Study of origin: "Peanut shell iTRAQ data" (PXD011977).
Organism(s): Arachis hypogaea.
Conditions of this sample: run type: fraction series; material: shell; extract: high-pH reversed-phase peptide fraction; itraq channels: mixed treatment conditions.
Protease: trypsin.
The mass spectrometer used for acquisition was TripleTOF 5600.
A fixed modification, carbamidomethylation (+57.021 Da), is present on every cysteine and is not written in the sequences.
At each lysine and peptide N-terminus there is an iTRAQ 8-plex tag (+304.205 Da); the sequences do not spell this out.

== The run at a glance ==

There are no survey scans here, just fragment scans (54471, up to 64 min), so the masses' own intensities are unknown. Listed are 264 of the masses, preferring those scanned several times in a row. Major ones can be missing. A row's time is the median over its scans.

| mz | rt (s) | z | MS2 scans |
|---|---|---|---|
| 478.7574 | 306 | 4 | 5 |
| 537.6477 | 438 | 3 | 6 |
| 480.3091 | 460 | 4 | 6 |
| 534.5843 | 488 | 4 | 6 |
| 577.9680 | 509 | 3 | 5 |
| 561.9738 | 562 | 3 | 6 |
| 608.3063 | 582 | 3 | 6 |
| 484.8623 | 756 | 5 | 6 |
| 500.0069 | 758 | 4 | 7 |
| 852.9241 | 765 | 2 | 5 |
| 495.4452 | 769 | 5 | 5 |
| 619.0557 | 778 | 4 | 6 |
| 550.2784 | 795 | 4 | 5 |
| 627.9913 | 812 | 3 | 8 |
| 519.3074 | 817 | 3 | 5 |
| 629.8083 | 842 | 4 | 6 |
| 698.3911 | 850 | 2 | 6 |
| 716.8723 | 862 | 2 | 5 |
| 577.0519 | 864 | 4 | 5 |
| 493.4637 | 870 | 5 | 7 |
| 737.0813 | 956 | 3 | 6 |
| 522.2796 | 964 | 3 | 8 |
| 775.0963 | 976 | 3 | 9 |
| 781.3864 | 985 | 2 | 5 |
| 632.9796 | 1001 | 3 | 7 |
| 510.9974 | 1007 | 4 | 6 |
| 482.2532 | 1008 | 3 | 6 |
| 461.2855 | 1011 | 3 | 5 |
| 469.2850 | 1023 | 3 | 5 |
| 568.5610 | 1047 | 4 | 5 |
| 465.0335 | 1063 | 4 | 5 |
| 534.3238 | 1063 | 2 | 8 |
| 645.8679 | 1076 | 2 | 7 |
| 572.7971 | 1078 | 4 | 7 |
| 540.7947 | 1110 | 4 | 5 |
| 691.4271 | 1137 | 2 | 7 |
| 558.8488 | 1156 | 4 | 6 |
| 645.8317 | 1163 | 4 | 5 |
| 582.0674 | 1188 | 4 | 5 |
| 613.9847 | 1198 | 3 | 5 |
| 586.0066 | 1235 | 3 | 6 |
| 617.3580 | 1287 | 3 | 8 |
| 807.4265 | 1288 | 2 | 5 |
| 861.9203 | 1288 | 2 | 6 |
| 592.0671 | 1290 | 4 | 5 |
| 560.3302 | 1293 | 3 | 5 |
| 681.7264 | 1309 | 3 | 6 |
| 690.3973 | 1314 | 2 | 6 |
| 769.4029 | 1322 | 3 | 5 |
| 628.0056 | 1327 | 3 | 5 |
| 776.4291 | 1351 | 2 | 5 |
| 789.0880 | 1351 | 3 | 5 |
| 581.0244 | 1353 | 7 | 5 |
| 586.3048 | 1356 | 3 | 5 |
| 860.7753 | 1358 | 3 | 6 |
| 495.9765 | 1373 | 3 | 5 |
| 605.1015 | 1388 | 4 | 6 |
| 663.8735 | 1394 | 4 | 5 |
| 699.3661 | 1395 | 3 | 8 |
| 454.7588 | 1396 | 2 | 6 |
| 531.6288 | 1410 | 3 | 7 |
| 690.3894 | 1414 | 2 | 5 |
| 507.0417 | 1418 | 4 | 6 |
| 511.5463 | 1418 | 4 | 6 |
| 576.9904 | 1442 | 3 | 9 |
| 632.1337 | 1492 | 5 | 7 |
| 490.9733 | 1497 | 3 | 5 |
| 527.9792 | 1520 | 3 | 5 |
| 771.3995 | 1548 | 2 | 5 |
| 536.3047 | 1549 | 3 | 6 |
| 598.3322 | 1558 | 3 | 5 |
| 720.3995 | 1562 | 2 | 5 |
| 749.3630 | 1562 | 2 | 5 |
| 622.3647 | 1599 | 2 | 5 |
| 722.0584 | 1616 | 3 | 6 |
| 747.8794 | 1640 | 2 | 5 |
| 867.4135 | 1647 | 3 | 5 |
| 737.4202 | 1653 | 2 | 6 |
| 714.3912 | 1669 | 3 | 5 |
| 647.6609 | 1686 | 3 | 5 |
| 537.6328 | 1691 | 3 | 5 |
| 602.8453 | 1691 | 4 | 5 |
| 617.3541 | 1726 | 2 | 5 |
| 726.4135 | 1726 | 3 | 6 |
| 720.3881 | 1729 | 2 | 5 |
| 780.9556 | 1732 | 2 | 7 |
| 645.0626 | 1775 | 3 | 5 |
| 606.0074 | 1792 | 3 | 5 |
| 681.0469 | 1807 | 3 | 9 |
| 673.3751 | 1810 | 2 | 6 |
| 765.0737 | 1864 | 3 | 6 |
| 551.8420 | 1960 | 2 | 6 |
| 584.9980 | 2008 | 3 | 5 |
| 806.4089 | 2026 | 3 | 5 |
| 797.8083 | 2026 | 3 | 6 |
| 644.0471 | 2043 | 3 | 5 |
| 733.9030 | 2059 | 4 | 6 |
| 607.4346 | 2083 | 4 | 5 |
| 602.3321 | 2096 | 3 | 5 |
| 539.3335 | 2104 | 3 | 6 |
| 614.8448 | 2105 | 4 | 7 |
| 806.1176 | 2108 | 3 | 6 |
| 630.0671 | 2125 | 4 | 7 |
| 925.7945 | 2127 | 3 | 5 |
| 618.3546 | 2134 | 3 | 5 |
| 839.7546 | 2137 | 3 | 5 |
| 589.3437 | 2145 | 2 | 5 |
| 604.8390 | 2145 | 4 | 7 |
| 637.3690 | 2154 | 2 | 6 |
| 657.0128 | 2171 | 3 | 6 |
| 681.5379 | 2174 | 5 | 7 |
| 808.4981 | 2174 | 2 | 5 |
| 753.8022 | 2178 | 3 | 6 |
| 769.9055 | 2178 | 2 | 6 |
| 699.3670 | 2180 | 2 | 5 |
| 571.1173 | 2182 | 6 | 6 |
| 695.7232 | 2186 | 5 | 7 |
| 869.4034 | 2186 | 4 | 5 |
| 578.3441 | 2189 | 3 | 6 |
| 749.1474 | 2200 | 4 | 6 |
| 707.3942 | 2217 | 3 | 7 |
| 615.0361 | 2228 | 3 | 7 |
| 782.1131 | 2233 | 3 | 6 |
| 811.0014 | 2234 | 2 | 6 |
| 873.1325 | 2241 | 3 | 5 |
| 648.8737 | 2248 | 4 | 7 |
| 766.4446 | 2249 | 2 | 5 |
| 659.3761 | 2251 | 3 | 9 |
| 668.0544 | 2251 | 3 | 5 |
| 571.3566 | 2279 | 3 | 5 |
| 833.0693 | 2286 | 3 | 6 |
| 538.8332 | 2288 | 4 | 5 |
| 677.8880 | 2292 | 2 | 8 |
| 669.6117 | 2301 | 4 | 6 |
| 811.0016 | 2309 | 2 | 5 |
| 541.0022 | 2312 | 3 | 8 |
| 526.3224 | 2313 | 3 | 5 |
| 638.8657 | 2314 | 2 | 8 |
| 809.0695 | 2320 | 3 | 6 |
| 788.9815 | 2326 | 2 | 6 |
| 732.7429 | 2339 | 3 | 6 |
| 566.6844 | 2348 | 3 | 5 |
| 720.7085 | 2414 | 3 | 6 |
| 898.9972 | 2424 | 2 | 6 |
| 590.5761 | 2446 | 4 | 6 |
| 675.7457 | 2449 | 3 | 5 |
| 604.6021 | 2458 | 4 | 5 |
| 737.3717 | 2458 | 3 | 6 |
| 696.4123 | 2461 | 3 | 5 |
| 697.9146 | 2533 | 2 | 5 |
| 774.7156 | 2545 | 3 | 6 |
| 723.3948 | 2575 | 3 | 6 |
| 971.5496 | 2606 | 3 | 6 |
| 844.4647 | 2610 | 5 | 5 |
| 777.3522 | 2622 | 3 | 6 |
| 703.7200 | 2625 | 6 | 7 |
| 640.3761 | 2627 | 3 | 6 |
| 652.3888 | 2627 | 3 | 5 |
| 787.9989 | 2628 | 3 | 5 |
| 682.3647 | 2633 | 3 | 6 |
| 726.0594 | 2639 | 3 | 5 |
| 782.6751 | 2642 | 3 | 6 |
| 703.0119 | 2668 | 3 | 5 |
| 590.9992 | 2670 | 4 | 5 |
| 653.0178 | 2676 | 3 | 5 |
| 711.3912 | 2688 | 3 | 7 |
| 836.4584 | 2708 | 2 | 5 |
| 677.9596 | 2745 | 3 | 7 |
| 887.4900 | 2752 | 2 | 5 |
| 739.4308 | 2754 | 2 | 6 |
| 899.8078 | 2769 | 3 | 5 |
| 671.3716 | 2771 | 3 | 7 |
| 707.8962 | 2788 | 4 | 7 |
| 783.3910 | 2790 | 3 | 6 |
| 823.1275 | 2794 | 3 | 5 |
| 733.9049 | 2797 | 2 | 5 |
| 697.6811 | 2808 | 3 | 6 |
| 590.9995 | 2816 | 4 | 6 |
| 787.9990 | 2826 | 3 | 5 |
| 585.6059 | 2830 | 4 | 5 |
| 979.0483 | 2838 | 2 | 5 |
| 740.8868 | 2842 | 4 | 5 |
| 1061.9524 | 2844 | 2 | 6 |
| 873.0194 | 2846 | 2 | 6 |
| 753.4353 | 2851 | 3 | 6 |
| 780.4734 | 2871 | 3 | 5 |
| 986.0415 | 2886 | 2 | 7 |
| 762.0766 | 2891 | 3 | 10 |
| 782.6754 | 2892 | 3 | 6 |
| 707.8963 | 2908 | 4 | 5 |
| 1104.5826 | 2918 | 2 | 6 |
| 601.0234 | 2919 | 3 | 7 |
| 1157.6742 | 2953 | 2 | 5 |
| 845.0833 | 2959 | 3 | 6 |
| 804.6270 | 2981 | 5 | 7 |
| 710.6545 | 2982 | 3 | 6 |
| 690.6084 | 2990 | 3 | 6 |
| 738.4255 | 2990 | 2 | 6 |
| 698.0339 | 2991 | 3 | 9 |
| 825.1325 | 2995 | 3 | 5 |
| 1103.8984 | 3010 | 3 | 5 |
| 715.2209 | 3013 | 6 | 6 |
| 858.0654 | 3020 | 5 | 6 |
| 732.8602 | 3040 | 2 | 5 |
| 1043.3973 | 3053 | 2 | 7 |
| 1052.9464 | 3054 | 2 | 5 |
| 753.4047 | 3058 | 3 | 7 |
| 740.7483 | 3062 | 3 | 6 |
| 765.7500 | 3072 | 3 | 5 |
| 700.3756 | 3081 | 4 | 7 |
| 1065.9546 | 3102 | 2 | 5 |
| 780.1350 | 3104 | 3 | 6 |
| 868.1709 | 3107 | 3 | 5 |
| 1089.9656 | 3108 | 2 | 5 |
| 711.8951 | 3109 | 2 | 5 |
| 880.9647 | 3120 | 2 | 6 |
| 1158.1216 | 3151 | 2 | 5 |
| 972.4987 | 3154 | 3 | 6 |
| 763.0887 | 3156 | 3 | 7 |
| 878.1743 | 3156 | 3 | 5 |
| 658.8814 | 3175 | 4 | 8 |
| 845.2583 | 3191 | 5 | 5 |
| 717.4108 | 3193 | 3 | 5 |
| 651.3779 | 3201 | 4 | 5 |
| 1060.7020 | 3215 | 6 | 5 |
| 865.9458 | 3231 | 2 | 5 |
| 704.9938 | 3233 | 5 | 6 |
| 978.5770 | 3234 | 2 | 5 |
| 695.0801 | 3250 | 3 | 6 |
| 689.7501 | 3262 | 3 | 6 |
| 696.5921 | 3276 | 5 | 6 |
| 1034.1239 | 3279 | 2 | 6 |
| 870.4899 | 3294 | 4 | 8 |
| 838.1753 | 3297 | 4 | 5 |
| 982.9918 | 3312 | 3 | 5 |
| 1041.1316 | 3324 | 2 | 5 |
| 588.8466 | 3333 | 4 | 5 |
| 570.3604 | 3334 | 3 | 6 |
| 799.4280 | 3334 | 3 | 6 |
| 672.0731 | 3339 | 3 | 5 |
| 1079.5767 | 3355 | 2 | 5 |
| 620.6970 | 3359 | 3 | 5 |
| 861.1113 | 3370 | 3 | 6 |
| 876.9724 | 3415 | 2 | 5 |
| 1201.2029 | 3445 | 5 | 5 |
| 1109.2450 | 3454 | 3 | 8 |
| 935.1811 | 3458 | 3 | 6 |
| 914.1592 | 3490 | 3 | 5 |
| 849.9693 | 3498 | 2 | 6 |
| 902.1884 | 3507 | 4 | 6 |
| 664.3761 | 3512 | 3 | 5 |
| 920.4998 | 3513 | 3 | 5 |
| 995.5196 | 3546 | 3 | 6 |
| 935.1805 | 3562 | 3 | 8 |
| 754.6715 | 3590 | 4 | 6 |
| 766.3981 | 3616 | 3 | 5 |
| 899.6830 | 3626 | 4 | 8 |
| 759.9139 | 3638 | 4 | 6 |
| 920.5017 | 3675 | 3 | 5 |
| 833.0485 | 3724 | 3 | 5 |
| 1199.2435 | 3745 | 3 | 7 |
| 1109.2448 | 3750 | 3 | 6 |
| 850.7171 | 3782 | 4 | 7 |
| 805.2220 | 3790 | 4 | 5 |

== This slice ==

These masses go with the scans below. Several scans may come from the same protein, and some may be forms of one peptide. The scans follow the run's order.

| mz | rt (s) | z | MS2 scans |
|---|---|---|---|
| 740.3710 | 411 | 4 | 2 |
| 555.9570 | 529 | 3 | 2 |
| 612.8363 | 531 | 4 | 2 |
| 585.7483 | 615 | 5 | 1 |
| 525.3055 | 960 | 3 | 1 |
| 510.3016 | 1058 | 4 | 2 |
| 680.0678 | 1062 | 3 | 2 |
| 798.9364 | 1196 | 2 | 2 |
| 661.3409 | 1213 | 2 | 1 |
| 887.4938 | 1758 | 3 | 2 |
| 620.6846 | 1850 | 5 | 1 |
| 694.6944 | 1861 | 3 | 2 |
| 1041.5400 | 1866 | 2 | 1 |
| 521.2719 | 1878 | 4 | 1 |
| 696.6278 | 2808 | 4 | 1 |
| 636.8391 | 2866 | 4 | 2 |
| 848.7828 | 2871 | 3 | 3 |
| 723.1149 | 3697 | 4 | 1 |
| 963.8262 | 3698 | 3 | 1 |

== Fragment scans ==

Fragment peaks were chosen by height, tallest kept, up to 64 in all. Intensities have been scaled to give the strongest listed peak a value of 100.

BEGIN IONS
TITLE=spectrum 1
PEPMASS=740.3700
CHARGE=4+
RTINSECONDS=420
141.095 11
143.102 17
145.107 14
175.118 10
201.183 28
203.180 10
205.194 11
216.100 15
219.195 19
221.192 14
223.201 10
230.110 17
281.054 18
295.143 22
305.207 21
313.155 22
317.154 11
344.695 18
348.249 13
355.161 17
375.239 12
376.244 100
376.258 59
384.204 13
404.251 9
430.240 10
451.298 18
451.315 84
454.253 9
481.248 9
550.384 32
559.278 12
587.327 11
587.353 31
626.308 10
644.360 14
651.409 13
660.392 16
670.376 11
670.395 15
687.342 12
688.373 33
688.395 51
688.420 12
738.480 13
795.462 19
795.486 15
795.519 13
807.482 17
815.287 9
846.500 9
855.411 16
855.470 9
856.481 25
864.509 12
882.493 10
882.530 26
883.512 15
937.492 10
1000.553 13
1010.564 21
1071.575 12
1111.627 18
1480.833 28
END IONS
Possible identities:
1. APNTPASGANGDGSMSQTQSGSTVK - high, 99%
Annotated peaks:
- ASG internal, 216.100
- a1, 348.249
- b1, 376.244
- y1, 451.315
- y2, 550.384
- b3, 587.353
- b4-H2O, 670.376
- b4, 688.395
- y4, 738.480
- y5, 795.486
- b6, 856.481
- y6-H2O, 864.509
- y6, 882.530
- b8, 1000.553
- y7, 1010.564
- b9, 1071.575
- y8, 1111.627

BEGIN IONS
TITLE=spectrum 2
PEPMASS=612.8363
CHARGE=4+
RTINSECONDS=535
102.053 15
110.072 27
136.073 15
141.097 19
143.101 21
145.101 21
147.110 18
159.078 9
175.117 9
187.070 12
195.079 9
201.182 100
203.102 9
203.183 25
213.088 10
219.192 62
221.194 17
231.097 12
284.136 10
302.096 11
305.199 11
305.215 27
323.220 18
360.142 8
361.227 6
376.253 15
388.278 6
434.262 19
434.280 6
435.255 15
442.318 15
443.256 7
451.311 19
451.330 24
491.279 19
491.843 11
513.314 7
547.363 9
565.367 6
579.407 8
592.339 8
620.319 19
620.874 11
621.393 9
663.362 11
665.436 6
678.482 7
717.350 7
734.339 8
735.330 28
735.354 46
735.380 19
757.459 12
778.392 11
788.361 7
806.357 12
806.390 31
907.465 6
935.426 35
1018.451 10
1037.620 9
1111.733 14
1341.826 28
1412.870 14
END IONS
Possible identities:
1. EGEDAETATEEVKK - high, 99%
Annotated peaks:
- intact tag, 305.215
- TEE internal, 360.142
- b1, 434.262
- y2²⁺, 442.318
- y1, 451.311
- b2, 491.279
- y3²⁺, 491.843
- y4-H2O²⁺, 547.363
- b3, 620.319
- b4, 735.354
- y8²⁺, 757.459
- a5, 778.392
- b5-H2O, 788.361
- b5, 806.390
- b6, 935.426
- b7-H2O, 1018.451
- y4, 1111.733
- y6, 1341.826
- y7, 1412.870

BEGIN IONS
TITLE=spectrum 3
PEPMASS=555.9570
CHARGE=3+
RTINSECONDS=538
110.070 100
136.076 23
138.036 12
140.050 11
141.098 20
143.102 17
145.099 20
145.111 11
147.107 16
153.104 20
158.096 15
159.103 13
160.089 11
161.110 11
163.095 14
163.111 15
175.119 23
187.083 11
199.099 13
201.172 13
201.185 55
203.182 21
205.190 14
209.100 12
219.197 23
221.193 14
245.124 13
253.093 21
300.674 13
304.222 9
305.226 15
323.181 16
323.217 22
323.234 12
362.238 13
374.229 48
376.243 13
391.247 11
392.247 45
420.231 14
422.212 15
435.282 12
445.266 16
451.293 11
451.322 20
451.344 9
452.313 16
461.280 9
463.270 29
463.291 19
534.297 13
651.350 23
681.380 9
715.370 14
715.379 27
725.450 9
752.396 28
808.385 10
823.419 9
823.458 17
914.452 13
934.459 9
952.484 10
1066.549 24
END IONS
Possible identities:
1. SAHDQATFEISR - high, 99%
Annotated peaks:
- H immonium, 110.070
- y1, 175.119
- y2-NH3, 245.124
- b3²⁺, 300.674
- b1, 392.247
- b5²⁺, 422.212
- a2, 435.282
- b2-H2O, 445.266
- y5, 651.350
- b4, 715.370
- y6, 752.396
- y7, 823.419
- b6, 914.452
- y8-NH3, 934.459

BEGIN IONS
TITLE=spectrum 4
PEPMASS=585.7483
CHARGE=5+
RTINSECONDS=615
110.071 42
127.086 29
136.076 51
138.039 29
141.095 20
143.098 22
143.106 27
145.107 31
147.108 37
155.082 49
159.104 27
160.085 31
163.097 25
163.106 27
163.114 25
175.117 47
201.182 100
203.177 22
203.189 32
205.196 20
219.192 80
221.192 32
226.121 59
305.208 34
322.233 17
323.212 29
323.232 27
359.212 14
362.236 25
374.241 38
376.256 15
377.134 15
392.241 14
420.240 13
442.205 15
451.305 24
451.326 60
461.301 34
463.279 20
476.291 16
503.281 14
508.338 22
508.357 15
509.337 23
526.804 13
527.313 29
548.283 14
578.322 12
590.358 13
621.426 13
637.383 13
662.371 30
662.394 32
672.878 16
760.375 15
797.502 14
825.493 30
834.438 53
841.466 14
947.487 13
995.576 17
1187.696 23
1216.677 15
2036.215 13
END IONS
Possible identities: none found

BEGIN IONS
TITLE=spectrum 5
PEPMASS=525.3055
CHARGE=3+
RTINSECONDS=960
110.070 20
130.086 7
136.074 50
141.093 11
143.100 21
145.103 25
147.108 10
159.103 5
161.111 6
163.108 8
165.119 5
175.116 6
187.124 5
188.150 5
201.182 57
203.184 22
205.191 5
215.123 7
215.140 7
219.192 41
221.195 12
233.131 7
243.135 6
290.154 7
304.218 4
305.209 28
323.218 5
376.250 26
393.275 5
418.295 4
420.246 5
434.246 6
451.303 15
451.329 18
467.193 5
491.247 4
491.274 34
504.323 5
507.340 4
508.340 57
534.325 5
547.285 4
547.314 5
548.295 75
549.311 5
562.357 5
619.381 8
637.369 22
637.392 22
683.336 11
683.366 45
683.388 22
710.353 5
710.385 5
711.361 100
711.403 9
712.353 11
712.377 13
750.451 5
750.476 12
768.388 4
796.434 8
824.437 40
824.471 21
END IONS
Possible identities:
1. ADGYILEGK - high, 99%
Annotated peaks:
- Y immonium, 136.074
- LE-CO internal, 215.140
- LE internal, 243.135
- b1, 376.250
- b2, 491.274
- y2, 508.340
- b3, 548.295
- y3-H2O, 619.381
- y3, 637.392
- a4, 683.366
- b4, 711.361
- y4, 750.476
- b5, 824.437

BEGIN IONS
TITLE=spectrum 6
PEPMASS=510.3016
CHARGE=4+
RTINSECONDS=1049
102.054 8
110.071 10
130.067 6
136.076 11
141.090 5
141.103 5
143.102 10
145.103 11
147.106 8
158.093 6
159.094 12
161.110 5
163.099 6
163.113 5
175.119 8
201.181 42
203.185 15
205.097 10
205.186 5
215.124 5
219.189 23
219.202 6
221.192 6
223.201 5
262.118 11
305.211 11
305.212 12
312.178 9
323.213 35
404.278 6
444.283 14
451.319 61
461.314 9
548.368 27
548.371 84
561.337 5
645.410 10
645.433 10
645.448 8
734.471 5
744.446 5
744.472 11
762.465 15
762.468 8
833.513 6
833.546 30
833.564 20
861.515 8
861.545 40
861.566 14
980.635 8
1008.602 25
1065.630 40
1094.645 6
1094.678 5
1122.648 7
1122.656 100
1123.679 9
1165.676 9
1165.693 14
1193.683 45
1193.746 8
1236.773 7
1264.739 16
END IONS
Possible identities:
1. RLTSVFGGAAEPPK - high, 99%
Annotated peaks:
- E immonium, 102.054
- FG internal, 205.097
- FGG internal, 262.118
- intact tag, 305.212
- y3²⁺, 323.213
- y1, 451.319
- b1, 461.314
- y2, 548.371
- y3, 645.433
- b4-H2O, 744.472
- b4, 762.468
- a5, 833.546
- b5, 861.545
- b6, 1008.602
- b7, 1065.630
- b8, 1122.656
- a9, 1165.693
- b9, 1193.683
- b10, 1264.739

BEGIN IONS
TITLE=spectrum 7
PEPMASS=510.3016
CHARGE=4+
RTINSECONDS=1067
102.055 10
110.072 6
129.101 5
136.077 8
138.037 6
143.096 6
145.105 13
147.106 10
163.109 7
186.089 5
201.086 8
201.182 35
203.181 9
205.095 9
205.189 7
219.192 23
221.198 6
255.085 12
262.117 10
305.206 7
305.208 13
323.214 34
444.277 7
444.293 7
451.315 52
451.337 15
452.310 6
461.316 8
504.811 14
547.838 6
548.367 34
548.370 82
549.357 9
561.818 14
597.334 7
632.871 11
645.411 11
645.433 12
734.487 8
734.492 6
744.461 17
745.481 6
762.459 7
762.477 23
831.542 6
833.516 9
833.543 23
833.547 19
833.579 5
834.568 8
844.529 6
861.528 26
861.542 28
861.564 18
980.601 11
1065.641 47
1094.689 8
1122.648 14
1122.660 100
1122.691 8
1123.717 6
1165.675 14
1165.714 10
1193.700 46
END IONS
The same precursor as scan 6 and at about the same time. Shared peaks include scan 6's b5, b7, b8, b9, y1, y2, y3 and y3²⁺.
Possible identities:
1. RLTSVFGGAAEPPK - high, 99%
Annotated peaks:
- E immonium, 102.055
- GGA internal, 186.089
- AE internal, 201.086
- FGG internal, 262.117
- y3²⁺, 323.214
- y1, 451.315
- b1, 461.316
- b6²⁺, 504.811
- y2, 548.370
- b10²⁺, 632.871
- y3, 645.433
- a4, 734.487
- b4-H2O, 744.461
- b4, 762.477
- a5, 833.547
- b5-NH3, 844.529
- b5, 861.542
- b7, 1065.641
- b8, 1122.660
- b9, 1193.700

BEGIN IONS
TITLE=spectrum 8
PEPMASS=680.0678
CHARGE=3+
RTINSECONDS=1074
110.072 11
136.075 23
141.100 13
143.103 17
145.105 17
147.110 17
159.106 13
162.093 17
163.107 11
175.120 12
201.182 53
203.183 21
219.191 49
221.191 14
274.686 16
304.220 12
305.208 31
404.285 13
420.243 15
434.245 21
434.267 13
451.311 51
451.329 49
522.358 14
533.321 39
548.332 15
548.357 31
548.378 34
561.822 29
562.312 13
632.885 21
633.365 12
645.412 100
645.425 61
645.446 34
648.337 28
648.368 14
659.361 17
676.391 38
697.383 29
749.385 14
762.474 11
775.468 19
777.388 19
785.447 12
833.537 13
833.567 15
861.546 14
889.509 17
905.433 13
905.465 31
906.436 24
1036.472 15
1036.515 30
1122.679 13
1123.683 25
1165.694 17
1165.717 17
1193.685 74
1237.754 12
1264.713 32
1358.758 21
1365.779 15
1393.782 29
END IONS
Same neutral mass as scan 6, at another charge and at about the same time. Recurring here: scan 6's b4, b5, b8, b9, b10, y1, y2 and y3.
Possible identities:
1. RLTSVFGGAAEPPK - high, 99%
Annotated peaks:
- y2²⁺, 274.686
- intact tag, 305.208
- y1, 451.311
- b7²⁺, 533.321
- y2, 548.378
- b8²⁺, 561.822
- y3, 645.425
- b11²⁺, 697.383
- b4, 762.474
- b13-H2O²⁺, 785.447
- b5, 861.546
- b8, 1122.679
- a9, 1165.694
- b9, 1193.685
- b10, 1264.713
- a11, 1365.779
- b11, 1393.782

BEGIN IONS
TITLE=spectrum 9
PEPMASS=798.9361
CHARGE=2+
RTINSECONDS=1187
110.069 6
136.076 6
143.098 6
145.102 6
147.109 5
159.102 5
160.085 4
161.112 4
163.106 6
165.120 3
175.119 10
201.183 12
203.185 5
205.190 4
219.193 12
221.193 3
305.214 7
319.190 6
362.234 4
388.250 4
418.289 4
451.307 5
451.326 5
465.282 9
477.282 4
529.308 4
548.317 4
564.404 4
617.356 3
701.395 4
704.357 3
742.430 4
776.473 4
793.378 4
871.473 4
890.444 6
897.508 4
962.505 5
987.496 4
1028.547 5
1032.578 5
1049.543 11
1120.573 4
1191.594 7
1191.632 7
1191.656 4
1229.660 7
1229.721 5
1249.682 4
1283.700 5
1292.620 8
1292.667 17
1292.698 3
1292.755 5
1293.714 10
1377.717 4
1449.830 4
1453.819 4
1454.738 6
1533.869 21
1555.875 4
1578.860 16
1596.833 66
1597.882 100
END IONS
Possible identities:
1. TAASYVMSPPIR - fairly high, 90%
Annotated peaks:
- Y immonium, 136.076
- y1, 175.119
- intact tag, 305.214
- y4-NH3, 465.282
- b4-H2O, 617.356
- b6, 897.508
- y8, 962.505
- b7, 1028.547
- y9, 1049.543
- y10, 1120.573
- y11, 1191.632

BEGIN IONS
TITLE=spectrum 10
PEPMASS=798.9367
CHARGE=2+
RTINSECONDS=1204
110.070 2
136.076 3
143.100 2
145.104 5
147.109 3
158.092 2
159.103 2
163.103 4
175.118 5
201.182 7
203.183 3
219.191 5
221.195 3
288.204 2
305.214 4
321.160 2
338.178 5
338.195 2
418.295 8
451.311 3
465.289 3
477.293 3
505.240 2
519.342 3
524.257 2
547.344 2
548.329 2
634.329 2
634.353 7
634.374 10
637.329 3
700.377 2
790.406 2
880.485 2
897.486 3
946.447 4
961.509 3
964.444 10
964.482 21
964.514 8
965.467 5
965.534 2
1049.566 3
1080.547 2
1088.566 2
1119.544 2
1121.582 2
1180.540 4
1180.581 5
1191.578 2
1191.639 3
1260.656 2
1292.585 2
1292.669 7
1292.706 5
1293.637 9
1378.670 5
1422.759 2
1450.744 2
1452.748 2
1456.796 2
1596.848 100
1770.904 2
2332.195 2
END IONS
Same precursor as scan 9 and at about the same time. Shared peaks include scan 9's y1, y9 and y11.
Possible identities:
1. TAASYVMSPPIR - fairly high, 90%
Annotated peaks:
- Y immonium, 136.076
- y1-NH3, 158.092
- y1, 175.118
- y2, 288.204
- y4-NH3, 465.289
- b2, 477.293
- b3, 548.329
- y6, 700.377
- b6, 897.486
- y9, 1049.566
- y11, 1191.639
- b11, 1422.759

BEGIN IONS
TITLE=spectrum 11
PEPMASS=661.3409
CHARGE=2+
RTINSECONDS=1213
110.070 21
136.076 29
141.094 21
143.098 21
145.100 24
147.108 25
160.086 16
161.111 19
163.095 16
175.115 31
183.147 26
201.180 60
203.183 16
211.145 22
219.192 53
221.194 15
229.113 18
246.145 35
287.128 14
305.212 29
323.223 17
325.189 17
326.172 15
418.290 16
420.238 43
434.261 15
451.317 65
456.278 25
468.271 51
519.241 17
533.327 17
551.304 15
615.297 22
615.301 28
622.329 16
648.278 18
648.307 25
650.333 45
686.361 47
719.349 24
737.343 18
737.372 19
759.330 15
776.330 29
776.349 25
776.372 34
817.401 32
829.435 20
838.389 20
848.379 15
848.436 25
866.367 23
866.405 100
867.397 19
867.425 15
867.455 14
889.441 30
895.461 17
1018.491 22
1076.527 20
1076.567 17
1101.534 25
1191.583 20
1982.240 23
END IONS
Possible identities:
1. DTESEPLNI - high, 98%
Annotated peaks:
- y2, 246.145
- intact tag, 305.212
- PLN internal, 325.189
- b1, 420.238
- y4, 456.278
- a3, 622.329
- b3, 650.333
- b4-H2O, 719.349
- b4, 737.372
- b5-H2O, 848.379
- b5, 866.405
- b7, 1076.527

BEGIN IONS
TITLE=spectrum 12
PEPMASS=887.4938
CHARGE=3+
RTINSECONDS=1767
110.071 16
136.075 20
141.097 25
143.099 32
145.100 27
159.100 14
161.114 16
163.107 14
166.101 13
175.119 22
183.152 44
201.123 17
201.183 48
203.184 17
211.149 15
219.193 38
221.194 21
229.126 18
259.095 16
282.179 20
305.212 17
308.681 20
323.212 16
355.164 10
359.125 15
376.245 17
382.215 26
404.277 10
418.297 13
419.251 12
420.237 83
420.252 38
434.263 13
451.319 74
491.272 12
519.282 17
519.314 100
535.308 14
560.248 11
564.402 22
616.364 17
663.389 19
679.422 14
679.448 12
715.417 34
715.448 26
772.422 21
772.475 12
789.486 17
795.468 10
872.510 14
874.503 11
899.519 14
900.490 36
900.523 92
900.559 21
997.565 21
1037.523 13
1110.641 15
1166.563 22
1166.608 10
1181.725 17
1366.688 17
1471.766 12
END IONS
Possible identities:
1. DVPVGQPIAITVEDQDDIK - high, 99%
Annotated peaks:
- PIA internal, 282.179
- intact tag, 305.212
- b1, 420.237
- y1, 451.319
- y6²⁺, 519.282
- b2, 519.314
- y2, 564.402
- b3, 616.364
- y3, 679.422
- b4, 715.417
- a6, 872.510
- b6, 900.523
- b7, 997.565
- y6, 1037.523
- b8, 1110.641
- y7, 1166.563
- y9, 1366.688

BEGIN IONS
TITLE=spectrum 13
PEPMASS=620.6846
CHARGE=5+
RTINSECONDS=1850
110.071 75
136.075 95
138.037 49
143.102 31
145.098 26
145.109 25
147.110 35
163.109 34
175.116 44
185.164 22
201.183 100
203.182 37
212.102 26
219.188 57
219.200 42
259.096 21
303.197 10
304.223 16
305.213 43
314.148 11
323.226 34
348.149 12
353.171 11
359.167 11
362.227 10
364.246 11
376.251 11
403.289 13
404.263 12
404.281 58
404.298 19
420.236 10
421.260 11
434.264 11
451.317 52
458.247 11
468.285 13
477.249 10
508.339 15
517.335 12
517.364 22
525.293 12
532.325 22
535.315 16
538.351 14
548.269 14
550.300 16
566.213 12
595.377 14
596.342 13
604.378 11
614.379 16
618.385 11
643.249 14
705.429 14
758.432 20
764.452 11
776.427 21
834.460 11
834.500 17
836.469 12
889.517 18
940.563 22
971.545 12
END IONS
Possible identities: no reliable match

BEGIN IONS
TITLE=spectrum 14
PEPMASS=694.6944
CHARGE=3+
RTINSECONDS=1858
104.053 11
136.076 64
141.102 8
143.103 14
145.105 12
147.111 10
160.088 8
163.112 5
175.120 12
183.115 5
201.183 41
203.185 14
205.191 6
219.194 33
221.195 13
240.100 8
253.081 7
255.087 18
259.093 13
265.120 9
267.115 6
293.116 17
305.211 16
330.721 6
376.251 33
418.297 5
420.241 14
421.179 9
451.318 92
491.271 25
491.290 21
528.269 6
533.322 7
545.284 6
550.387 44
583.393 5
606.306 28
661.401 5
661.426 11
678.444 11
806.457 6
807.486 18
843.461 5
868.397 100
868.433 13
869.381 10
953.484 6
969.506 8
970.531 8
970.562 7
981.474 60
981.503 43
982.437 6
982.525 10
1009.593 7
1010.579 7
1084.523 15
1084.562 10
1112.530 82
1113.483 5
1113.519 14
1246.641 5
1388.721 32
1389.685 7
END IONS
Possible identities:
1. AN(+0.98)DFDLMYEQVK - high, 99%
Annotated peaks:
- M immonium, 104.053
- Y immonium, 136.076
- intact tag, 305.211
- b1, 376.251
- y1, 451.318
- b2, 491.271
- y2, 550.387
- b3, 606.306
- y3-NH3, 661.426
- y3, 678.444
- y4, 807.486
- b5, 868.397
- a6, 953.484
- y5, 970.562
- b6, 981.474
- a7, 1084.523
- y6-NH3, 1084.562
- b7, 1112.530

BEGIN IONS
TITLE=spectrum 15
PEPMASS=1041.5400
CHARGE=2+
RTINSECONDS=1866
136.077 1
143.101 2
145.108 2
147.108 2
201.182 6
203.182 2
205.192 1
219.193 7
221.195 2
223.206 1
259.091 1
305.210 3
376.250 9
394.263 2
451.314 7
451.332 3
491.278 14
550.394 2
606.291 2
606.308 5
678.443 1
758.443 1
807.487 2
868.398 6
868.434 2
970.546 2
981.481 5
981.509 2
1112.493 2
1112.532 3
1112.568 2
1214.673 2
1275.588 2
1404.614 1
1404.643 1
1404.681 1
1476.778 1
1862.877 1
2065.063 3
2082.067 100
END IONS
Same neutral mass as scan 14, at another charge and at about the same time. The peaks in common include that scan's b5, b6, b7, y1, y2, y3, y4 and y5.
Possible identities:
1. AN(+0.98)DFDLMYEQVK - high, 99%
Annotated peaks:
- Y immonium, 136.077
- intact tag, 305.210
- b1, 376.250
- y1, 451.314
- b2, 491.278
- y2, 550.394
- b3, 606.308
- y3, 678.443
- y4, 807.487
- b5, 868.398
- y5, 970.546
- b6, 981.481
- b7, 1112.532
- y7, 1214.673
- b8, 1275.588
- b9, 1404.643
- y9, 1476.778
- parent, 2082.067

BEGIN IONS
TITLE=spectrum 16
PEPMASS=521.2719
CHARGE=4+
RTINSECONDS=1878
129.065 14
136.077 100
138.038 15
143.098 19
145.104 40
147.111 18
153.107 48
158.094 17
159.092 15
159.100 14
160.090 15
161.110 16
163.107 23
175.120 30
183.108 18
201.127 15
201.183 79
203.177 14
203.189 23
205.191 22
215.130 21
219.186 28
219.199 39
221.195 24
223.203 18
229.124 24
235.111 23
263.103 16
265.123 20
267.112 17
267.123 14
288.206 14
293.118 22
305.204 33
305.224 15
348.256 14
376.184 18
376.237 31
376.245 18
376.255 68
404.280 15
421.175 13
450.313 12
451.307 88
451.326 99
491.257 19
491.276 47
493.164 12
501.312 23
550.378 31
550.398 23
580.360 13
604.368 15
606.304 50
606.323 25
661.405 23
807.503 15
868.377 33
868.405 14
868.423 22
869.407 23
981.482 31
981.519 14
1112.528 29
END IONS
Same neutral mass as scan 14, at another charge and at about the same time. Recurring here: that scan's b2, b3, b5, b6, b7, y1, y2 and y4.
Possible identities:
1. AN(+0.98)DFDLMYEQVK - high, 99%
Annotated peaks:
- Y immonium, 136.077
- a1, 348.256
- FDL internal, 376.184
- b1, 376.245
- YEQ internal, 421.175
- y1, 451.326
- b2, 491.276
- y2, 550.378
- b3, 606.304
- y4, 807.503
- b5, 868.405
- b6, 981.482
- b7, 1112.528

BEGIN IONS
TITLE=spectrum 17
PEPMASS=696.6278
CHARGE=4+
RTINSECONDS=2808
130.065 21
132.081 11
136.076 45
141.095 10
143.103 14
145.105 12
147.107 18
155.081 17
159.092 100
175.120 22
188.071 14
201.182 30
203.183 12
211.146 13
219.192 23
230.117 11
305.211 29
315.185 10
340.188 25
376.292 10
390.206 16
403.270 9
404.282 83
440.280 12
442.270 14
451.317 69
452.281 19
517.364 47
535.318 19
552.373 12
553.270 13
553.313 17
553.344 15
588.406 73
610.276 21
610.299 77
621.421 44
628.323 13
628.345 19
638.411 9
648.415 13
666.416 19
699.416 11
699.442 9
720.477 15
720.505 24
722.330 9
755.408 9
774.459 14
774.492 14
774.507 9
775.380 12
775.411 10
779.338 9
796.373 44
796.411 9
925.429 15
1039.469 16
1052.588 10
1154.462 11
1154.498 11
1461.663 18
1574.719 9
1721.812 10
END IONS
Possible identities:
1. HADFPGSN(+0.98)N(+0.98)GTGLFQTIVGLK - fairly high, 85%
Annotated peaks:
- intact tag, 305.211
- b1, 442.270
- y1, 451.317
- y3, 621.421
- b3, 628.345
- y4, 720.505
- b12-H2O²⁺, 722.330
- b4, 775.411
- b15²⁺, 925.429
- b12, 1461.663
- b13, 1574.719
- b14, 1721.812

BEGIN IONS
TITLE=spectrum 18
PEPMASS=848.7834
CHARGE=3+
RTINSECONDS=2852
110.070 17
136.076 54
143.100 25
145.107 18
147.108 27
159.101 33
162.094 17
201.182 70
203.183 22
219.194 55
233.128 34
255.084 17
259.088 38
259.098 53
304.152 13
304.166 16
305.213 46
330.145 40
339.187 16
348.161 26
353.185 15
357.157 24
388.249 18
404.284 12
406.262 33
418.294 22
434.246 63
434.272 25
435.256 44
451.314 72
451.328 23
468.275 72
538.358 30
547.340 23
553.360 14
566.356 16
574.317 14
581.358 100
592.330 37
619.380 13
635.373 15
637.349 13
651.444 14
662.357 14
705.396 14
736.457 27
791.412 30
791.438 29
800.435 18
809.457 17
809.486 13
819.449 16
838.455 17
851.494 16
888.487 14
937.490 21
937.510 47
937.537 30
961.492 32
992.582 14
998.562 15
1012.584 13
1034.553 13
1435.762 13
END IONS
Possible identities:
1. YIPMQPYSYVFDGLDK - high, 99%
Annotated peaks:
- Y immonium, 136.076
- intact tag, 305.213
- PMQ internal, 357.157
- y1, 451.314
- b1, 468.275
- a2, 553.360
- y2, 566.356
- b2, 581.358
- y4, 736.457
- b4-H2O, 791.438
- b4, 809.457
- y5, 851.494
- b5, 937.510
- y6, 998.562
- b6, 1034.553

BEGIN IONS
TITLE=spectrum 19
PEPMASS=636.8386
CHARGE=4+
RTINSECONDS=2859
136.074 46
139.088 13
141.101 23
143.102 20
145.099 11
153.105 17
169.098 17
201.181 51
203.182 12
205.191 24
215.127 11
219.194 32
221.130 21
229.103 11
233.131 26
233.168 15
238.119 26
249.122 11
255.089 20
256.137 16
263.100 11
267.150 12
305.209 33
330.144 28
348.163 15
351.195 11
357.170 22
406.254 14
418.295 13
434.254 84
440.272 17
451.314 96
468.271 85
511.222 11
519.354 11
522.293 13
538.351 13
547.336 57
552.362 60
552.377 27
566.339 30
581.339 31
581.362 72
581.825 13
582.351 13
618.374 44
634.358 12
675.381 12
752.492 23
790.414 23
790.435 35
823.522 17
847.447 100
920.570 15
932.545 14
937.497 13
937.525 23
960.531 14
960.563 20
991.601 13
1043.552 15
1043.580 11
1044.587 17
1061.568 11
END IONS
The same neutral mass as scan 18, in a different charge state and at about the same time. Shared peaks include that scan's b1, b5 and y1.
Possible identities:
1. YIPMQPYSYVFDGLDK - fairly high, 90%
Annotated peaks:
- Y immonium, 136.074
- intact tag, 305.209
- a1, 440.272
- y1, 451.314
- b1, 468.271
- y2, 566.339
- b5, 937.497

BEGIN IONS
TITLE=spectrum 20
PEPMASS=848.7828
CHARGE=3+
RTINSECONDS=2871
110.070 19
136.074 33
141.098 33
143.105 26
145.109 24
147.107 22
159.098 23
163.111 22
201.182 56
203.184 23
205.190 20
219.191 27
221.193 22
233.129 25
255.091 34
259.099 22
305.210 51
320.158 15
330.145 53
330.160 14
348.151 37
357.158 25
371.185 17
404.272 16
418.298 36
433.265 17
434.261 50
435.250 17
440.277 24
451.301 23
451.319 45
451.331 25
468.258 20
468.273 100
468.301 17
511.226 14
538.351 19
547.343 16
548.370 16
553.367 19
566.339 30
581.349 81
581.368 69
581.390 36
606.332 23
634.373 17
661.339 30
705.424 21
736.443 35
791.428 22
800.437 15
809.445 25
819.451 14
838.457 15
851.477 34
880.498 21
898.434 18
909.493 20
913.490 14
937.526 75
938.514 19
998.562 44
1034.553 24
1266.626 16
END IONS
The same neutral mass as scan 19, at another charge and at about the same time. Recurring here: scan 19's b1, y1 and y2.
Possible identities:
1. YIPMQPYSYVFDGLDK - high, 99%
Annotated peaks:
- Y immonium, 136.074
- intact tag, 305.210
- PMQ internal, 357.158
- a1, 440.277
- y1, 451.319
- b1, 468.273
- a2, 553.367
- y2, 566.339
- b2, 581.368
- y4, 736.443
- b4-H2O, 791.428
- b4, 809.445
- y5, 851.477
- b5, 937.526
- y6, 998.562
- b6, 1034.553
- b8-H2O, 1266.626

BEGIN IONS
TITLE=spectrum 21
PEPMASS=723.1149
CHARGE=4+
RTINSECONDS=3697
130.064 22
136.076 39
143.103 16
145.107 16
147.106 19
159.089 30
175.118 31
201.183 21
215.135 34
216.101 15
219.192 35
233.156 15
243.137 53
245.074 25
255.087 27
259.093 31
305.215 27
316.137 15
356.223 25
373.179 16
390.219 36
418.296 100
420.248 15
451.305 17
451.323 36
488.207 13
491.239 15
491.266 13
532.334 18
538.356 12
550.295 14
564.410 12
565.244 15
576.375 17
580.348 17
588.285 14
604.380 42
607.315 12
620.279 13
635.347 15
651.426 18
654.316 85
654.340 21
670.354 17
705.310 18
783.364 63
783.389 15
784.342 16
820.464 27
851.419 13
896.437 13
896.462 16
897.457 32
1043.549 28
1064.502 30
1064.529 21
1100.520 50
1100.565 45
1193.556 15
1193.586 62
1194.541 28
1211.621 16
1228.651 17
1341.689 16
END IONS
Possible identities:
1. LWTDEDEIELLQGFLEYTSQR - high, 99%
Annotated peaks:
- Y immonium, 136.076
- W immonium, 159.089
- y1, 175.118
- intact tag, 305.215
- y3-NH3, 373.179
- b1, 418.296
- y4, 491.266
- a2, 576.375
- b2, 604.380
- y5, 654.316
- y6, 783.364
- y13-H2O²⁺, 783.389
- b4, 820.464
- y7, 896.437
- b6, 1064.529
- y9, 1100.520
- b7, 1193.556
- y11, 1341.689

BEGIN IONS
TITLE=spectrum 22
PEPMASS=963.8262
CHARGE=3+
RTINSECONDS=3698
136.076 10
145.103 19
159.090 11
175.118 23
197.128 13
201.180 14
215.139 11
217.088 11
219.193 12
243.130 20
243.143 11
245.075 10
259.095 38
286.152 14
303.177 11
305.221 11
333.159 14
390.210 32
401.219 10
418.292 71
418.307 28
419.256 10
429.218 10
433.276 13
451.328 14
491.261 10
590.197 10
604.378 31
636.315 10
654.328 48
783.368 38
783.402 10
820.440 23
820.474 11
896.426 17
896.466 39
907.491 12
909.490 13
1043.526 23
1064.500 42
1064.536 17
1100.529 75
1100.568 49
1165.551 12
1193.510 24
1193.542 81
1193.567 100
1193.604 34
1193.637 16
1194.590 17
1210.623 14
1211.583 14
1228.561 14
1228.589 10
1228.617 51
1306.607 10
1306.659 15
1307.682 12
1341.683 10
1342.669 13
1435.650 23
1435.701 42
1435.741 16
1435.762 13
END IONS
Same neutral mass as scan 21, in a different charge state and at about the same time. Recurring here: that scan's b6, b7, y1, y4, y5, y6, y9 and y11.
Possible identities:
1. LWTDEDEIELLQGFLEYTSQR - high, 99%
Annotated peaks:
- Y immonium, 136.076
- W immonium, 159.090
- y1, 175.118
- DE internal, 245.075
- y2-NH3, 286.152
- y2, 303.177
- QGF internal, 333.159
- y3, 390.210
- b1, 418.292
- y4, 491.261
- b2, 604.378
- y5-H2O, 636.315
- y5, 654.328
- y6, 783.368
- y13-H2O²⁺, 783.402
- b4, 820.440
- y8, 1043.526
- b6, 1064.536
- y9, 1100.529
- b7, 1193.567
- y10-NH3, 1211.583
- y10, 1228.589
- b8, 1306.659
- y11, 1341.683
- b9, 1435.701

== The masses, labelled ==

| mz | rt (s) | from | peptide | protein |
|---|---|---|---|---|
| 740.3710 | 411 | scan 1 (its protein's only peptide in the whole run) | APNTPASGANGDGSMSQTQSGSTVK | Protease 1 (P15636) of Achromobacter lyticus, a contaminant (rests on one peptide) |
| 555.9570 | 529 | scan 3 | SAHDQATFEISR | Glabrous enhancer-binding protein-like DBD domain-containing protein (A0A444YKD7) |
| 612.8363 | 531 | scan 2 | EGEDAETATEEVKK | 40S ribosomal protein S8 (A0A445EWS2) |
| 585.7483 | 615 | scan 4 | unlabelled | - |
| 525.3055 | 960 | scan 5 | ADGYILEGK | 40S ribosomal protein S8 (A0A445EWS2) |
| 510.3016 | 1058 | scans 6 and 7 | RLTSVFGGAAEPPK | Phosphoribulokinase (A0A444WVJ5) |
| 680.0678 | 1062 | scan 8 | RLTSVFGGAAEPPK | Phosphoribulokinase (A0A444WVJ5) |
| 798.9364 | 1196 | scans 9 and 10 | TAASYVMSPPIR | dihydropyrimidinase (A0A445C471) |
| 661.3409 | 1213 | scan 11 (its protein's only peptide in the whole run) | DTESEPLNI | Molybdate-anion transporter (A0A445BS97) (rests on one peptide) |
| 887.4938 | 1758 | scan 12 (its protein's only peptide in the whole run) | DVPVGQPIAITVEDQDDIK | Acetyltransferase component of pyruvate dehydrogenase complex (A0A444XRV9) (rests on one peptide) |
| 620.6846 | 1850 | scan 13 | unlabelled | - |
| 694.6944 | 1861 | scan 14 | AN(+0.98)DFDLMYEQVK | Phosphoribulokinase (A0A444WVJ5) |
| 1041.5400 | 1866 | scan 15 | AN(+0.98)DFDLMYEQVK | Phosphoribulokinase (A0A444WVJ5) |
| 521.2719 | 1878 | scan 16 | AN(+0.98)DFDLMYEQVK | Phosphoribulokinase (A0A444WVJ5) |
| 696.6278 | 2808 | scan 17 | HADFPGSN(+0.98)N(+0.98)GTGLFQTIVGLK | Phosphoribulokinase (A0A444WVJ5) |
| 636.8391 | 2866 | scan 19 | YIPMQPYSYVFDGLDK | dihydropyrimidinase (A0A445C471) |
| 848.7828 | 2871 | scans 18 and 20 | YIPMQPYSYVFDGLDK | dihydropyrimidinase (A0A445C471) |
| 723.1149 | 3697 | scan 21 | LWTDEDEIELLQGFLEYTSQR | Glabrous enhancer-binding protein-like DBD domain-containing protein (A0A444YKD7) |
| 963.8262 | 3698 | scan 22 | LWTDEDEIELLQGFLEYTSQR | Glabrous enhancer-binding protein-like DBD domain-containing protein (A0A444YKD7) |

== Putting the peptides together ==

- Scans 2 and 5: 2 peptides of 40S ribosomal protein S8 (Ahy_A01g004643, A0A445EWS2). These scans cover residues 135-148 and 192-200 of its 218 residues.
- Scans 3, 21 and 22: 2 peptides of Glabrous enhancer-binding protein-like DBD domain-containing protein (Ahy_B06g081168, A0A444YKD7). These scans cover residues 117-137 and 193-204 of its 527 residues.
- Scans 6, 7, 8, 14, 15, 16 and 17: 3 peptides of Phosphoribulokinase (Ahy_Scaffold1g107368, A0A444WVJ5). These scans cover residues 84-97, 139-150 and 369-389 of its 411 residues.
- Scans 9, 10, 18, 19 and 20: 2 peptides of dihydropyrimidinase (Ahy_A07g031496, A0A445C471). These scans cover residues 331-342 and 501-516 of its 536 residues.